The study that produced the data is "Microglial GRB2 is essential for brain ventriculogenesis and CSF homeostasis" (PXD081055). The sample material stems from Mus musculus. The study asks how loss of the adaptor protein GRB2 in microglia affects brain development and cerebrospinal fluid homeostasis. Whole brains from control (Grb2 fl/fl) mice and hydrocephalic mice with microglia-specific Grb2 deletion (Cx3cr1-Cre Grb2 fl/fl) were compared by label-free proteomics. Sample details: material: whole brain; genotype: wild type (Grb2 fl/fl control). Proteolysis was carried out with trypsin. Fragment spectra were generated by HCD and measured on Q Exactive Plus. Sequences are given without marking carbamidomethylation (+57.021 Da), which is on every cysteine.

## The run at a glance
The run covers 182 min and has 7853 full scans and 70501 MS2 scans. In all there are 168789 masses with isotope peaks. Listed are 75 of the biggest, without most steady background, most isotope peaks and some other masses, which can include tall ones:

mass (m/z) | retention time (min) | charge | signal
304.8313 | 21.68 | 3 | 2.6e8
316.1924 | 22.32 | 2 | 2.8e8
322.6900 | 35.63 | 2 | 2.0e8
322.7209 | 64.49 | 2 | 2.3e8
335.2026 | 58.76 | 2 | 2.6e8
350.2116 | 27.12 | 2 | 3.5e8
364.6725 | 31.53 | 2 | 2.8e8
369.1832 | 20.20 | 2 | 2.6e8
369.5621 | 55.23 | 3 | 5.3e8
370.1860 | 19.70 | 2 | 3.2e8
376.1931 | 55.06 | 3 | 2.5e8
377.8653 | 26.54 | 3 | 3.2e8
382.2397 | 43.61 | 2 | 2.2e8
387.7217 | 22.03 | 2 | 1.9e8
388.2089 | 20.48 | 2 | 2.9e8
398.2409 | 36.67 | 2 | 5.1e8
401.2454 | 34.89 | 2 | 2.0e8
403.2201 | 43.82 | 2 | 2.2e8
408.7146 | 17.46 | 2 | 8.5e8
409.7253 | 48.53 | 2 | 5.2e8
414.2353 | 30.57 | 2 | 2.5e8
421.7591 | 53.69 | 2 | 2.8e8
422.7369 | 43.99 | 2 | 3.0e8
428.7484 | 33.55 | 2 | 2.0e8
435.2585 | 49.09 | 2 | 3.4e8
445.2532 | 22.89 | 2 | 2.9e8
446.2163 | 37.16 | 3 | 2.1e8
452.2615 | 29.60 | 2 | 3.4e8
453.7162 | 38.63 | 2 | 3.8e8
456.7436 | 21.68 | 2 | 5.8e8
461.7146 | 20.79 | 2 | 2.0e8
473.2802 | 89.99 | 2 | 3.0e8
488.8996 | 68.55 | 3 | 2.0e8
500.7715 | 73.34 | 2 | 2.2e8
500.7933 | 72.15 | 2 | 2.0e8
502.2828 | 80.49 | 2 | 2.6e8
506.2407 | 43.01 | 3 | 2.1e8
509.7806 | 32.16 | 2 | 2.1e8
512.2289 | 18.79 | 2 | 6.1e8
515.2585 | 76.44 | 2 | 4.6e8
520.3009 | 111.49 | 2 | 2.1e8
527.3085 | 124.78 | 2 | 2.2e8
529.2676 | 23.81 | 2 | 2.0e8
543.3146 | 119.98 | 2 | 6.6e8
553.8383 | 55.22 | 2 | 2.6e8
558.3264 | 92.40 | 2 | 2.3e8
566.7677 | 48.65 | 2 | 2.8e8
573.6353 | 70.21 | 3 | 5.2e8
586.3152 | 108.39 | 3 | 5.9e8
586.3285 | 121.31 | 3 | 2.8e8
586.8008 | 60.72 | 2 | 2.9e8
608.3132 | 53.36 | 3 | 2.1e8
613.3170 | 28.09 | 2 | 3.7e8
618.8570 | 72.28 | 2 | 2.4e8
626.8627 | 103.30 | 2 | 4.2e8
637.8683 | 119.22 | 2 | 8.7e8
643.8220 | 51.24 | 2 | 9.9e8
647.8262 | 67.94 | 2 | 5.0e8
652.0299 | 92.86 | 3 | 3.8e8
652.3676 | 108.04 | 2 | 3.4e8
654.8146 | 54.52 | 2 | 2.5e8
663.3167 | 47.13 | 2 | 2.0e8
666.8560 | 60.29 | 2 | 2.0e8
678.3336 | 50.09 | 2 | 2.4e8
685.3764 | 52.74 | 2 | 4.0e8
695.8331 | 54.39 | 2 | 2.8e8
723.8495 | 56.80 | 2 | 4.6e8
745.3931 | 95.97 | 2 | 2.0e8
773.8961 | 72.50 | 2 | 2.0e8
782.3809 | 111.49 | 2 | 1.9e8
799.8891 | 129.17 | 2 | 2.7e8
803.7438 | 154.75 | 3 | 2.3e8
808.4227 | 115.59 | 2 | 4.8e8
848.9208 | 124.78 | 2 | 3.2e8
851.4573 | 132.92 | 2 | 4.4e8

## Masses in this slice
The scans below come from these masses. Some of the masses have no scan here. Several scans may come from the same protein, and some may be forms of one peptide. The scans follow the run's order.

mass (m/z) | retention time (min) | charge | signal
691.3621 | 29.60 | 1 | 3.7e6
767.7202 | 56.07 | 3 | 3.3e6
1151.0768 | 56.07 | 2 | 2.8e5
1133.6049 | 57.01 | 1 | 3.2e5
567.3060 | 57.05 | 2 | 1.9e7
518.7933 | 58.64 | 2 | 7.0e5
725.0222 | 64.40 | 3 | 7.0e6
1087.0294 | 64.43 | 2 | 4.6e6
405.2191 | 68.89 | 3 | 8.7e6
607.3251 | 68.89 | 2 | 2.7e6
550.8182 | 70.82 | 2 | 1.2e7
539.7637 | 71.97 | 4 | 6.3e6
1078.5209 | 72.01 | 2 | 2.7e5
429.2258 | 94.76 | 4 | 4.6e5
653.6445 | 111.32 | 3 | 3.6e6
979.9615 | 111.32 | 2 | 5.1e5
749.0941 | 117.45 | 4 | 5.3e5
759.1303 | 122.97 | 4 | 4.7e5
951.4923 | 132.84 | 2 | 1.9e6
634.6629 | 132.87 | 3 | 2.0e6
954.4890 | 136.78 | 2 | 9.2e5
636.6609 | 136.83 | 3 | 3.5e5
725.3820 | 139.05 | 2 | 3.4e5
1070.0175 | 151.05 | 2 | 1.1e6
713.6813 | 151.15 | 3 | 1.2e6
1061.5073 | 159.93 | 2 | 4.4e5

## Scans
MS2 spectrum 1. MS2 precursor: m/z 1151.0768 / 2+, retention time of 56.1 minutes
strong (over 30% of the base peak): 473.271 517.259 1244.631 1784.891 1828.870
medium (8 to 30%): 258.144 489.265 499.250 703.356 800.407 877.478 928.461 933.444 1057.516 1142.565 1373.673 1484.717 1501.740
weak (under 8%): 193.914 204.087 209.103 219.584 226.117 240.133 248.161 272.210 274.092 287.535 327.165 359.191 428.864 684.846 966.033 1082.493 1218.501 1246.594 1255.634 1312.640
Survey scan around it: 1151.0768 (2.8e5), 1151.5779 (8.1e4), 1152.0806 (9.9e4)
Fragment matches: 226.12 [int(PQ)], 240.13 [b2-H2O], 248.16 [y2], 258.14 [b2], 327.17 [int(PQT)], 359.19 [b3], 473.27 [y4], 489.27 [a5], 499.25 [b5-H2O], 517.26 [b5], 684.85 [b13²⁺], 703.36 [y6], 800.41 [b8], 928.46 [b9], 933.44 [y8], 1057.52 [b10], 1142.57 [prec-NH3²⁺], 1244.63 [y11], 1255.63 [b12], 1373.67 [y12], 1484.72 [y13-NH3], 1501.74 [y13], 1784.89 [y16], 1828.87 [b17]
Possible sequences:
- KETSAPSVQEPTLTETEPQTK (high, 99%)
Protein: Microtubule-associated protein 2 (Map2, P20357)

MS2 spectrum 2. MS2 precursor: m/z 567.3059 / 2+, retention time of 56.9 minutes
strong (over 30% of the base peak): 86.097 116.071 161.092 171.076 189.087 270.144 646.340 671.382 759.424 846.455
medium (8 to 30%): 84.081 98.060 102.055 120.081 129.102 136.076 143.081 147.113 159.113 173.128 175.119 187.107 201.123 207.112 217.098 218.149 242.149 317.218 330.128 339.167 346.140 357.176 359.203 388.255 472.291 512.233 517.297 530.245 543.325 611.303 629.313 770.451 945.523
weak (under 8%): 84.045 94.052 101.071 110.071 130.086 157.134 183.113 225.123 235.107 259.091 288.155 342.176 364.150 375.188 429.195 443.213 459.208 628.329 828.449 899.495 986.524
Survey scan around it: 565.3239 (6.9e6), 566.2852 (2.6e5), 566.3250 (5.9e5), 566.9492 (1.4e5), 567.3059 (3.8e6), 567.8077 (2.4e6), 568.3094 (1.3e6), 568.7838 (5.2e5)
Fragment matches: 84.05 [Imm-E-H2O], 84.08 [Imm-K-NH3], 86.10 [Imm-L/I], 102.06 [Imm-E], 129.10 [y1-H2O], 130.09 [y1-NH3], 147.11 [y1], 159.11 [int(VS-CO)], 161.09 [a2], 171.08 [b2-H2O], 187.11 [int(VS)], 189.09 [b2], 201.12 [y2-NH3], 218.15 [y2], 242.15 [int(AVA)], 259.09 [int(EE)], 270.14 [b3-H2O], 288.16 [b3], 317.22 [y3], 330.13 [int(EEA)], 357.18 [b4-H2O], 375.19 [b4], 388.26 [y4], 429.20 [int(EEAV)], 443.21 [int(IEEA)], 459.21 [int(SIEE)], 517.30 [y5], 628.33 [y6-H2O], 629.31 [y6-NH3], 646.34 [y6], 759.42 [y7], 828.45 [y8-H2O], 846.46 [y8], 945.52 [y9]
Possible sequences:
- STVSIEEAVAK (high, 99%)
Protein: Microtubule-associated protein 2 (Map2, P20357)

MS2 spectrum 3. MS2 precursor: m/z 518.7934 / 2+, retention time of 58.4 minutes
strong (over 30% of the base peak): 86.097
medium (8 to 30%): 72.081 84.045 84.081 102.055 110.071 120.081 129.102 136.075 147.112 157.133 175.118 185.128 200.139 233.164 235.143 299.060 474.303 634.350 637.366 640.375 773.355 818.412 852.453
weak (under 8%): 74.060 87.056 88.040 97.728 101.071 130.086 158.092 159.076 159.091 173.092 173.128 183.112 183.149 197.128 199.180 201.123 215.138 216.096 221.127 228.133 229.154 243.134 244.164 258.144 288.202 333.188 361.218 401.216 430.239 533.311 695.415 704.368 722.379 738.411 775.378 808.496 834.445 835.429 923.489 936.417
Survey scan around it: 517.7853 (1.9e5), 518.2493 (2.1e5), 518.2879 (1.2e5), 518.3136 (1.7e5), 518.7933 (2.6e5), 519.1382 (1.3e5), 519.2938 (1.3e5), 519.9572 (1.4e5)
Fragment matches: 72.08 [Imm-V], 74.06 [Imm-T], 86.10 [Imm-L/I], 87.06 [Imm-N], 136.08 [Imm-Y], 157.13 [a2], 158.09 [y1-NH3], 173.13 [int(IS-CO)], 175.12 [y1], 183.11 [int(IS-H2O)], 185.13 [b2], 201.12 [int(IS)], 216.10 [int(NT)], 361.22 [y3], 474.30 [y4], 637.37 [y5], 738.41 [y6], 834.45 [y7-H2O], 835.43 [y7-NH3], 852.45 [y7], 923.49 [y8]
Possible sequences:
- LANTYISVR (high, 99%)
Protein: Gamma-adducin (Add3, Q9QYB5)

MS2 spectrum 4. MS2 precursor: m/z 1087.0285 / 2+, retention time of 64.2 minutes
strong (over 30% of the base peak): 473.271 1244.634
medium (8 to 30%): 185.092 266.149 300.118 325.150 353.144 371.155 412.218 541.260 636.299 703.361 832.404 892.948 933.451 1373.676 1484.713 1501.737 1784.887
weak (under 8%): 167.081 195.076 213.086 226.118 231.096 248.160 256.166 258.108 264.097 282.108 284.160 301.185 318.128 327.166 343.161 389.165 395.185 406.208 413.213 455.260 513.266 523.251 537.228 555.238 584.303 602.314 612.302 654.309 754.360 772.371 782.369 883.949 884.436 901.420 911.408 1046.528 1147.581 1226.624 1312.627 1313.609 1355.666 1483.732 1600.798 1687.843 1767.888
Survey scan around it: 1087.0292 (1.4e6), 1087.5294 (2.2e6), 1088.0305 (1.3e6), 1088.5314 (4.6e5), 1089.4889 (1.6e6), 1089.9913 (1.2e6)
Compared with scan 1, this peptide measures about 128.10 Da lighter. Recurring here: that scan's y2, y4, y6, y8, y11, y12, y13 and y16. Moved by the same mass: that scan's b3 to 231.10 (b2 here), b5 to 389.17 (b4 here).
Fragment matches: 167.08 [int(PS-H2O)], 185.09 [int(PS)], 213.09 [b2-H2O], 226.12 [int(PQ)], 231.10 [b2], 248.16 [y2], 258.11 [int(QE)], 266.15 [int(PSV-H2O)], 284.16 [int(PSV)], 300.12 [b3-H2O], 318.13 [b3], 327.17 [int(PQT)], 343.16 [int(SAPS)], 371.16 [b4-H2O], 389.17 [b4], 412.22 [int(PSVQ)], 455.26 [y4-H2O], 473.27 [y4], 541.26 [int(PSVQE)], 555.24 [b6-H2O], 584.30 [y5-H2O], 602.31 [y5], 654.31 [b7-H2O], 703.36 [y6], 782.37 [b8-H2O], 832.40 [y7], 883.95 [y16-H2O²⁺], 884.44 [y16-NH3²⁺], 892.95 [y16²⁺], 911.41 [b9-H2O], 933.45 [y8], 1046.53 [y9], 1147.58 [y10], 1226.62 [y11-H2O], 1244.63 [y11], 1355.67 [y12-H2O], 1373.68 [y12], 1483.73 [y13-H2O], 1484.71 [y13-NH3], 1501.74 [y13], 1600.80 [y14], 1687.84 [y15], 1784.89 [y16]
Possible sequences:
- ETSAPSVQEPTLTETEPQTK (high, 99%)
Protein: Microtubule-associated protein 2 (Map2, P20357)

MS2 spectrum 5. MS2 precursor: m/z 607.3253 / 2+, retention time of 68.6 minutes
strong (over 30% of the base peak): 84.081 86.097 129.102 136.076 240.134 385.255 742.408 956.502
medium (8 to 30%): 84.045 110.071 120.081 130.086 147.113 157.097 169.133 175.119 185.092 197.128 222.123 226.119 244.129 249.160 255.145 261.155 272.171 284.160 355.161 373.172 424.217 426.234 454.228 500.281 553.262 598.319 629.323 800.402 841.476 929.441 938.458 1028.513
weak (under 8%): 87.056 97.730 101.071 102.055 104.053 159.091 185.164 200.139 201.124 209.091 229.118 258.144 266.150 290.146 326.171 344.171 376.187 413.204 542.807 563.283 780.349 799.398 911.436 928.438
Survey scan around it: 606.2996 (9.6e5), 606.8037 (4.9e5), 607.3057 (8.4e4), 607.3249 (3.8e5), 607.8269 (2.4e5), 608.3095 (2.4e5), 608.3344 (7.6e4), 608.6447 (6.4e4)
Fragment matches: 84.05 [Imm-E-H2O], 84.08 [Imm-K-NH3], 86.10 [Imm-L/I], 102.06 [a1], 175.12 [y1], 201.12 [int(DI-CO)], 229.12 [int(DI)], 240.13 [b2-H2O], 244.13 [int(KD)], 255.15 [y2-NH3], 258.14 [b2], 272.17 [y2], 284.16 [b5-H2O²⁺], 326.17 [int(DIP)], 355.16 [b3-H2O], 373.17 [b3], 385.26 [y3], 454.23 [b4-H2O], 500.28 [y4], 542.81 [y9²⁺], 598.32 [prec-H2O²⁺], 629.32 [y5], 742.41 [y6], 841.48 [y7], 956.50 [y8]
Possible sequences:
- EKDVLEDIPR (high, 99%)
Protein: Microtubule-associated protein 2 (Map2, P20357)
Another precursor seems to contribute: SPVEFVEYNK, 2+, precursor 606.30. Ions: 147.11 [y1], 185.09 [b2], 261.16 [y2], 413.20 [b4], 424.22 [y3], 553.26 [y4], 799.40 [y6], 928.44 [y7]

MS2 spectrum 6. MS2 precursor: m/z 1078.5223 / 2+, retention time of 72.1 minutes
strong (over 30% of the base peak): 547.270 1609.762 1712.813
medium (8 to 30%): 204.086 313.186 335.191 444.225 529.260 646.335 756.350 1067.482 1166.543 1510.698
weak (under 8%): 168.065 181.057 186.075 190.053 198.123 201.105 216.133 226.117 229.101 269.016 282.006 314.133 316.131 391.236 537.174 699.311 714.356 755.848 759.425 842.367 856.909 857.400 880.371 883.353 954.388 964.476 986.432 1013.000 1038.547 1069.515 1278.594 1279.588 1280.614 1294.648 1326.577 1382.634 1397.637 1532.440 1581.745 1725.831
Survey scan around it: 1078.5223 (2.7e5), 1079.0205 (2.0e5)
Fragment matches: 201.11 [a2], 216.13 [y2-H2O], 229.10 [b2], 313.19 [int(PSK)], 314.13 [int(PDT)], 316.13 [b3], 335.19 [y3], 444.23 [b4], 529.26 [y5-H2O], 547.27 [y5], 646.34 [y6], 699.31 [b13²⁺], 755.85 [b14²⁺], 759.43 [y7], 842.37 [b8], 856.91 [y16²⁺], 964.48 [y18²⁺], 1013.00 [y19²⁺], 1038.55 [y10], 1069.52 [prec-H2O²⁺], 1326.58 [b12], 1510.70 [b14], 1609.76 [b15], 1712.81 [y16]
Possible sequences:
- MPSKPGEDFEHAALVPDTSK (high, 99%)
Protein: Microtubule-associated protein 2 (Map2, P20357)

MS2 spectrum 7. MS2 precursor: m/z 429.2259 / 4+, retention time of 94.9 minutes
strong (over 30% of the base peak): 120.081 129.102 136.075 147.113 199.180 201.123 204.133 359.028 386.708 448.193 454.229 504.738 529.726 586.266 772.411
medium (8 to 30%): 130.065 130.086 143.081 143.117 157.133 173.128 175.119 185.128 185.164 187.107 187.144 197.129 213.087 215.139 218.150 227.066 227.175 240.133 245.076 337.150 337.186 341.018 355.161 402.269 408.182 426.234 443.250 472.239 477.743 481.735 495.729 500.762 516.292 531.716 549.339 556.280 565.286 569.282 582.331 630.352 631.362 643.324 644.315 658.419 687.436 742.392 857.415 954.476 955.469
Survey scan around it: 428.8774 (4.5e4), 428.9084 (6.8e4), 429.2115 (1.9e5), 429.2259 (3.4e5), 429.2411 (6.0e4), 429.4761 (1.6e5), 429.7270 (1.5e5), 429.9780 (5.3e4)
Fragment matches: 129.10 [y1-H2O], 130.09 [y1-NH3], 147.11 [y1], 187.11 [y2-NH3], 204.13 [y2], 240.13 [b2-H2O], 355.16 [b3-H2O], 386.71 [y6²⁺], 443.25 [y7²⁺], 454.23 [b4-H2O], 472.24 [b4], 500.76 [y8²⁺], 556.28 [y9-H2O²⁺], 565.29 [y9²⁺], 569.28 [int(PRWE)], 772.41 [y6]
Possible sequences:
- EKDVLEDIPRWEGK (high, 99%)
Protein: Microtubule-associated protein 2 (Map2, P20357)

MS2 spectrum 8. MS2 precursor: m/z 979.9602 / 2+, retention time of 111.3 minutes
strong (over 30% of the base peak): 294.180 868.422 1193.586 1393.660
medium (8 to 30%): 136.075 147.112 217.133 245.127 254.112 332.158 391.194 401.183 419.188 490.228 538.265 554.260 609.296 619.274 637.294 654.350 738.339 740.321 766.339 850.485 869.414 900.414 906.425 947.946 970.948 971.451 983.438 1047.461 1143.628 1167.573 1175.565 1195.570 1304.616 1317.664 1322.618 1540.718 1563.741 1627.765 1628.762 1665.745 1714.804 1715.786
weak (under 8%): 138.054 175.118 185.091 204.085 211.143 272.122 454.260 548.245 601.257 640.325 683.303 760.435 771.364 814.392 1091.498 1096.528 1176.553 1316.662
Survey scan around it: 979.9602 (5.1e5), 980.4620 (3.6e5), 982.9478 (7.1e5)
Fragment matches: 147.11 [y1], 185.09 [int(PS)], 211.14 [int(PL)], 217.13 [a2], 245.13 [b2], 254.11 [int(PSS-H2O)], 272.12 [int(PSS)], 294.18 [y2], 332.16 [b3], 391.19 [a4], 401.18 [b4-H2O], 419.19 [b4], 454.26 [int(PLDK)], 490.23 [int(PSSFA)], 548.25 [b5-H2O], 554.26 [y4], 609.30 [a6], 619.27 [b6-H2O], 637.29 [b6], 640.33 [int(PLDKGE)], 683.30 [y5], 738.34 [a7], 740.32 [y6], 766.34 [b7], 814.39 [y14²⁺], 868.42 [y7], 906.43 [y16²⁺], 970.95 [prec-H2O²⁺], 971.45 [prec-NH3²⁺], 983.44 [y8], 1091.50 [b10], 1096.53 [y9], 1175.57 [y10-H2O], 1176.55 [y10-NH3], 1193.59 [y10], 1304.62 [y11-H2O], 1322.62 [y11], 1393.66 [y12], 1540.72 [y13], 1627.77 [y14], 1628.76 [y14 13C], 1665.75 [b15], 1714.80 [y15]
Possible sequences:
- FPSSFAEPLDKGEMEFK (high, 99%)
Protein: Microtubule-associated protein 2 (Map2, P20357)

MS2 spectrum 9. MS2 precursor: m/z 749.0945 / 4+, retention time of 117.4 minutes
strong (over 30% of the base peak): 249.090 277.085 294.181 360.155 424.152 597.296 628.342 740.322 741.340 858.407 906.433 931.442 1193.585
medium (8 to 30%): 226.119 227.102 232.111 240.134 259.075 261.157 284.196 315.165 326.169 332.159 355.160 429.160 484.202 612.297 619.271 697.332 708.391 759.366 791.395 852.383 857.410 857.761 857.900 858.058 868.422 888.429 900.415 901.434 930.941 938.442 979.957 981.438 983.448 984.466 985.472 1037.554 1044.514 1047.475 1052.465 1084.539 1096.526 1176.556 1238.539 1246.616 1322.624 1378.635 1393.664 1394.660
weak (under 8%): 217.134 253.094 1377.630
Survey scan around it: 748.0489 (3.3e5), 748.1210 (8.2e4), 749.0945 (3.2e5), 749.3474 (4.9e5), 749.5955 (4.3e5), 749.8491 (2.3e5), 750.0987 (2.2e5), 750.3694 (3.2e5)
Relative to scan 8, the neutral mass is about 1034.44 Da heavier. Shared peaks include that scan's y6, y7, y8, y9, y10, y11, y12 and y16²⁺.
Fragment matches: 227.10 [int(PE)], 249.09 [a2], 259.08 [b2-H2O], 277.09 [b2], 294.18 [y2], 315.17 [int(KGE)], 326.17 [int(PLD)], 332.16 [int(FPS)], 355.16 [int(PEQ)], 360.16 [b3-CH4SO], 424.15 [b3], 484.20 [int(PEQE)], 597.30 [y10²⁺], 612.30 [int(PEQEK)], 619.27 [int(PSSFAE)], 697.33 [y12²⁺], 740.32 [y6], 759.37 [int(PEQEKF)], 857.41 [y22³⁺], 857.90 [y15²⁺], 858.41 [y15²⁺ 13C], 868.42 [y7], 906.43 [y16²⁺], 979.96 [y17²⁺], 983.45 [y8], 1096.53 [y9], 1176.56 [y10-NH3], 1193.59 [y10], 1322.62 [y11], 1393.66 [y12], 1394.66 [y12 13C]
Possible sequences:
- M(ox)EFPEQEKFPSSFAEPLDKGEMEFK (high, 99%)
Protein: Microtubule-associated protein 2 (Map2, P20357)

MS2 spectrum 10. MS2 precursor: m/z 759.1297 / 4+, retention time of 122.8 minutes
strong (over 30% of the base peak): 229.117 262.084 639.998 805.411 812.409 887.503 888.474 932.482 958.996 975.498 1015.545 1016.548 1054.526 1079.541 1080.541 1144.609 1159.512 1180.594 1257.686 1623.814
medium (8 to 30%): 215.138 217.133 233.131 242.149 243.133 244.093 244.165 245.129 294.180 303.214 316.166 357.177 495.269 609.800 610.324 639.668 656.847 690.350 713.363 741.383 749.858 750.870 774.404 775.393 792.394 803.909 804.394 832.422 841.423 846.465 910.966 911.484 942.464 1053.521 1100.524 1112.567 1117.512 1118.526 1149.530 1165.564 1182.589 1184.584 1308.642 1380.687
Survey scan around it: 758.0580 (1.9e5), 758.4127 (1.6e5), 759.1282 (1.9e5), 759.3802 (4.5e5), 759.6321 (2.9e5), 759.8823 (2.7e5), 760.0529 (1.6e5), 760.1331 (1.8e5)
Fragment matches: 229.12 [b2], 294.18 [int(PPV)], 303.21 [y2], 316.17 [int(PFA)], 357.18 [b3], 639.67 [y17³⁺], 690.35 [y12²⁺], 774.40 [y6], 812.41 [y14²⁺], 932.48 [y8], 959.00 [y17²⁺], 1015.55 [y18²⁺], 1053.52 [b10-CH4SO], 1054.53 [b10-CH4SO 13C], 1079.54 [y9], 1080.54 [y9 13C], 1117.51 [b10], 1180.59 [y10], 1308.64 [y11], 1623.81 [y14]
Possible sequences:
- DLQGM(ox)EGEKLPPVPFAQTFGTNLEDRK (fairly high, 90%)
Protein: Microtubule-associated protein 2 (Map2, P20357)

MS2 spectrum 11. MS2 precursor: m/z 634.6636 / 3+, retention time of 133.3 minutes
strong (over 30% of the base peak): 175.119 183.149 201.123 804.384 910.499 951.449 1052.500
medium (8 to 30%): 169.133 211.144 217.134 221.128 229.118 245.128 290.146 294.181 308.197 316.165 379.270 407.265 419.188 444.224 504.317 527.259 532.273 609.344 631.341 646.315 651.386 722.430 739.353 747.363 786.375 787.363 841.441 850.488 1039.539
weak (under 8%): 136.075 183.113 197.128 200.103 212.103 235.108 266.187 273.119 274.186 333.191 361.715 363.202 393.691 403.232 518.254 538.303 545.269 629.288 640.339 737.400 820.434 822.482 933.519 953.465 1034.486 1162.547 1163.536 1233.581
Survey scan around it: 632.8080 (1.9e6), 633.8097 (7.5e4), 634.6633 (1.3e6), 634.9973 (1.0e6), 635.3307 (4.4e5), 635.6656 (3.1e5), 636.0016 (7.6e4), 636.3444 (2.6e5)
Fragment matches: 169.13 [int(PV-CO)], 175.12 [y1], 183.15 [a2], 197.13 [int(PV)], 200.10 [int(AQ)], 211.14 [b2], 217.13 [int(PF-CO)], 245.13 [int(PF)], 273.12 [y2-NH3], 290.15 [y2], 294.18 [int(PPV)], 308.20 [b3], 316.17 [int(PFA)], 379.27 [a4], 393.69 [y7-H2O²⁺], 407.27 [b4], 419.19 [y3], 444.22 [int(PFAQ)], 504.32 [b5], 532.27 [y4], 538.30 [int(PPVPF)], 545.27 [int(PFAQT)], 609.34 [int(PPVPFA)], 629.29 [y5-NH3], 646.32 [y5], 651.39 [b6], 722.43 [b7], 739.35 [y13-H2O²⁺], 747.36 [y6], 786.38 [y7-H2O], 787.36 [y7-NH3], 804.38 [y7], 822.48 [a8], 850.49 [b8], 933.52 [b9-H2O], 951.45 [y8], 1034.49 [y9-H2O], 1052.50 [y9], 1162.55 [y10-H2O], 1163.54 [y10-NH3], 1233.58 [y11-H2O]
Possible sequences:
- LPPVPFAQTFGTNLEDR (high, 99%)
Protein: Microtubule-associated protein 2 (Map2, P20357)

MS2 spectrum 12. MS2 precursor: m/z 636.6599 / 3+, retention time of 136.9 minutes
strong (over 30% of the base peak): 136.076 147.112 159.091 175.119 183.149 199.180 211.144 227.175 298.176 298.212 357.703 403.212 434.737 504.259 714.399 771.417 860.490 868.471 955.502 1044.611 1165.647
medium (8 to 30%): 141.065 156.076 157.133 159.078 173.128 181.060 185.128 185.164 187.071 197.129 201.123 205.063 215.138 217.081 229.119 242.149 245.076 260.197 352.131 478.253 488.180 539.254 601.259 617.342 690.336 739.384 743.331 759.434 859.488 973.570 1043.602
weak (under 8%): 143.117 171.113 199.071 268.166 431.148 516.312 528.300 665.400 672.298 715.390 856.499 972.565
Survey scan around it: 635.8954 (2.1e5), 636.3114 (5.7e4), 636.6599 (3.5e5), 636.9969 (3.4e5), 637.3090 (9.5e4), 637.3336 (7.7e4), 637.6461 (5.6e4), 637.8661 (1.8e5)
Fragment matches: 143.12 [int(GL-CO)], 157.13 [int(LA-CO)], 159.09 [Imm-W], 171.11 [int(GL)], 173.13 [int(IS-CO)], 175.12 [y1], 183.15 [int(PI-CO)], 185.13 [int(LA)], 197.13 [int(LT-H2O)], 201.12 [int(IS)], 211.14 [int(PI)], 215.14 [int(LT)], 217.08 [a2], 242.15 [int(GLA)], 245.08 [b2], 268.17 [int(GPL)], 298.18 [int(PIS)], 357.70 [y6²⁺], 403.21 [y3], 431.15 [b3], 434.74 [y8²⁺], 478.25 [y9²⁺], 488.18 [b4], 504.26 [y4], 601.26 [b5], 617.34 [y5], 672.30 [b6], 714.40 [y6], 743.33 [b7], 771.42 [y7], 868.47 [y8], 955.50 [y9], 1165.65 [y11]
Possible sequences:
- DEWGLAAPISPGPLTPMR (high, 99%)
Protein: Microtubule-associated protein 2 (Map2, P20357)
Another precursor seems to contribute: LLAITELLQQK, 2+, precursor 635.39. Ions: 147.11 [y1], 227.18 [b2], 298.21 [b3], 516.31 [y4], 859.49 [y7], 972.57 [y8], 1043.60 [y9]

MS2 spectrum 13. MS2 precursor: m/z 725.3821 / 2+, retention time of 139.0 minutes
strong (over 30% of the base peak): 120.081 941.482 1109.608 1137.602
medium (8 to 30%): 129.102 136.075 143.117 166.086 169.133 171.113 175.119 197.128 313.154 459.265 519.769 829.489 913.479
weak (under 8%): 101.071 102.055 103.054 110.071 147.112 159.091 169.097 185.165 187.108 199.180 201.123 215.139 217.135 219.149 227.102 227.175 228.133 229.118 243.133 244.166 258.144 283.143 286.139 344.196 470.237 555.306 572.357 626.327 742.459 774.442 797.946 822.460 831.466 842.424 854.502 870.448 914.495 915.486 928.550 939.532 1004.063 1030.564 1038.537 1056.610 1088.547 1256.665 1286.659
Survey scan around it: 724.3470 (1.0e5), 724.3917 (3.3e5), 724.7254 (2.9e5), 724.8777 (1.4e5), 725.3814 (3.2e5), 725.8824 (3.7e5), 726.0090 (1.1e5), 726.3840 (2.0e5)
Fragment matches: 102.06 [Imm-E], 120.08 [Imm-F], 166.09 [y1], 169.10 [b2-H2O], 169.13 [int(PV-CO)], 187.11 [b2], 197.13 [int(PV)], 313.15 [y2], 344.20 [int(PVF)], 519.77 [b10²⁺], 626.33 [b6], 870.45 [b8], 941.48 [b9], 1038.54 [b10], 1109.61 [a11], 1137.60 [b11]
Possible sequences:
- VSEGPRPFAPVFF (high, 99%)
Protein: Microtubule-associated protein 2 (Map2, P20357)

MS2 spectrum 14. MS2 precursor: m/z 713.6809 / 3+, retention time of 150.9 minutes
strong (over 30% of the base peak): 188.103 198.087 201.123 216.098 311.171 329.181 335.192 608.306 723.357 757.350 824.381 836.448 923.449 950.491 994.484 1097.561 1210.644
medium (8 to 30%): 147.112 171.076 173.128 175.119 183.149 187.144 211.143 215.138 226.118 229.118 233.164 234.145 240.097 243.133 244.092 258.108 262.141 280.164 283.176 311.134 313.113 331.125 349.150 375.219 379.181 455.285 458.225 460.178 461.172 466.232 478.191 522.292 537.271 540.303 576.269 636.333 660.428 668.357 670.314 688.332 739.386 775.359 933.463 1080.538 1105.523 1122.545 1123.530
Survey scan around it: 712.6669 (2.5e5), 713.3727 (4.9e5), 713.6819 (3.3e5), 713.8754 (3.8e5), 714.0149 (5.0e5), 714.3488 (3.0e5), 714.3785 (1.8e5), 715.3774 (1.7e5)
Fragment matches: 147.11 [y1], 216.10 [a2], 234.15 [y2], 244.09 [b2], 258.11 [int(DAA)], 313.11 [b3-H2O], 331.13 [b3], 335.19 [y3], 458.23 [int(SLEQ)], 460.18 [b4-H2O], 466.23 [y4], 478.19 [b4], 537.27 [y5], 540.30 [int(PISLE)], 608.31 [y6], 668.36 [int(PISLEQ)], 670.31 [b6-H2O], 688.33 [b6], 757.35 [b7-H2O], 775.36 [b7], 824.38 [y8], 923.45 [y9], 994.48 [y10], 1105.52 [y11-NH3], 1122.55 [y11]
Possible sequences:
- QDSFPISLEQAVTDAAMTSK (high, 99%)
Protein: Microtubule-associated protein 2 (Map2, P20357)
Another precursor seems to contribute: NTLFNLSNFLDK, 2+, precursor 713.37. Ions: 262.14 [y2], 329.18 [b3], 522.29 [y4], 636.33 [y5], 836.45 [y7], 950.49 [y8], 1097.56 [y9], 1210.64 [y10]

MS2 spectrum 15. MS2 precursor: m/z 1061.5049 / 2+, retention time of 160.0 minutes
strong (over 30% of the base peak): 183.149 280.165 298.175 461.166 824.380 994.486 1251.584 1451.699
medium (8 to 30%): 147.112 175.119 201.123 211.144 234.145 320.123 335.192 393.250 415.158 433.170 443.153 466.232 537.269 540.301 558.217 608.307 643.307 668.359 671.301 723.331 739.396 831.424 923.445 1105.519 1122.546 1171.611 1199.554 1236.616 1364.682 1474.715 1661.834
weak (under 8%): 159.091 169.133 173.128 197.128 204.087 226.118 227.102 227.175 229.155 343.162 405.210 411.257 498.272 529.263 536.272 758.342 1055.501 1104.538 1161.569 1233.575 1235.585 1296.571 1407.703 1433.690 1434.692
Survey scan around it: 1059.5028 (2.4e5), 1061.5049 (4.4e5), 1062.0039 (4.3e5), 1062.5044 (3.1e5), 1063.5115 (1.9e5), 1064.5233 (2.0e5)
Against scan 14, this peptide measures about 17.03 Da lighter. Shared peaks include scan 14's y3, y4, y5, y6, y8, y9, y10 and y11. Shifted by that mass: that scan's b4 to 461.17, b6 to 671.30, b7 to 758.34.
Fragment matches: 147.11 [y1], 173.13 [int(IS-CO)], 183.15 [int(PI-CO)], 201.12 [int(IS)], 211.14 [int(PI)], 234.15 [y2], 280.17 [int(PIS-H2O)], 298.18 [int(PIS)], 335.19 [y3], 411.26 [int(PISL)], 433.17 [a4], 443.15 [b4-H2O], 461.17 [b4], 466.23 [y4], 537.27 [y5], 540.30 [int(PISLE)], 558.22 [b5], 608.31 [y6], 643.31 [a6], 668.36 [int(PISLEQ)], 671.30 [b6], 723.33 [y7], 758.34 [b7], 824.38 [y8], 831.42 [y16²⁺], 923.45 [y9], 994.49 [y10], 1104.54 [y11-H2O], 1105.52 [y11-NH3], 1122.55 [y11], 1199.55 [b11], 1233.58 [y12-H2O], 1251.58 [y12], 1364.68 [y13], 1433.69 [y14-H2O], 1434.69 [y14-H2O 13C], 1451.70 [y14], 1661.83 [y16]
Possible sequences:
- (pyro)-QDSFPISLEQAVTDAAMTSK (high, 99%)
Protein: Microtubule-associated protein 2 (Map2, P20357)

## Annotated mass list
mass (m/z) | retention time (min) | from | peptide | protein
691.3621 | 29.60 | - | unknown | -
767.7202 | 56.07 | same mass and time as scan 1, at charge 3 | KETSAPSVQEPTLTETEPQTK | Map2
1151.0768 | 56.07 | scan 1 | KETSAPSVQEPTLTETEPQTK | Map2
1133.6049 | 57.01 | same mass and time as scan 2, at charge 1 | STVSIEEAVAK | Map2
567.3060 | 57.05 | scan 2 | STVSIEEAVAK | Map2
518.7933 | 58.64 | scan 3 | LANTYISVR | Add3
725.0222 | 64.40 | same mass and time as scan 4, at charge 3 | ETSAPSVQEPTLTETEPQTK | Map2
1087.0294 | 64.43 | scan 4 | ETSAPSVQEPTLTETEPQTK | Map2
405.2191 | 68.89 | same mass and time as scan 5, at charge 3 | EKDVLEDIPR | Map2
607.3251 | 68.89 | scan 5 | EKDVLEDIPR | Map2
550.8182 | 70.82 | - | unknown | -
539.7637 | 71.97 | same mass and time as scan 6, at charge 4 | MPSKPGEDFEHAALVPDTSK | Map2
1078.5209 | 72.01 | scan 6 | MPSKPGEDFEHAALVPDTSK | Map2
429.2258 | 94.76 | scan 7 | EKDVLEDIPRWEGK | Map2
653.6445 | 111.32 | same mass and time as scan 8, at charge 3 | FPSSFAEPLDKGEMEFK | Map2
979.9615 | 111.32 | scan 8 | FPSSFAEPLDKGEMEFK | Map2
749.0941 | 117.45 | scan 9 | M(ox)EFPEQEKFPSSFAEPLDKGEMEFK | Map2
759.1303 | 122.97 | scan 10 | DLQGM(ox)EGEKLPPVPFAQTFGTNLEDRK | Map2
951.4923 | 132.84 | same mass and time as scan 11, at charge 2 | LPPVPFAQTFGTNLEDR | Map2
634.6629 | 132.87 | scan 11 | LPPVPFAQTFGTNLEDR | Map2
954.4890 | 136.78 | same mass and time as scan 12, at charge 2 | DEWGLAAPISPGPLTPMR | Map2
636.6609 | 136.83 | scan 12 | DEWGLAAPISPGPLTPMR | Map2
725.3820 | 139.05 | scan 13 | VSEGPRPFAPVFF | Map2
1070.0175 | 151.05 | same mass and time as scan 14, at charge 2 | QDSFPISLEQAVTDAAMTSK | Map2
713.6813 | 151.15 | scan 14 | QDSFPISLEQAVTDAAMTSK | Map2
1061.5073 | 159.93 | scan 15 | (pyro)-QDSFPISLEQAVTDAAMTSK | Map2

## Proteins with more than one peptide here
- Scans 1, 2, 4, 5, 6, 7, 8, 9, 10, 11, 12, 13, 14 and 15: 13 peptides of Microtubule-associated protein 2 (Map2, P20357). These scans cover residues 159-203, 210-236, 274-305, 332-344, 419-439, 444-454 and 494-513 of its 1828 residues.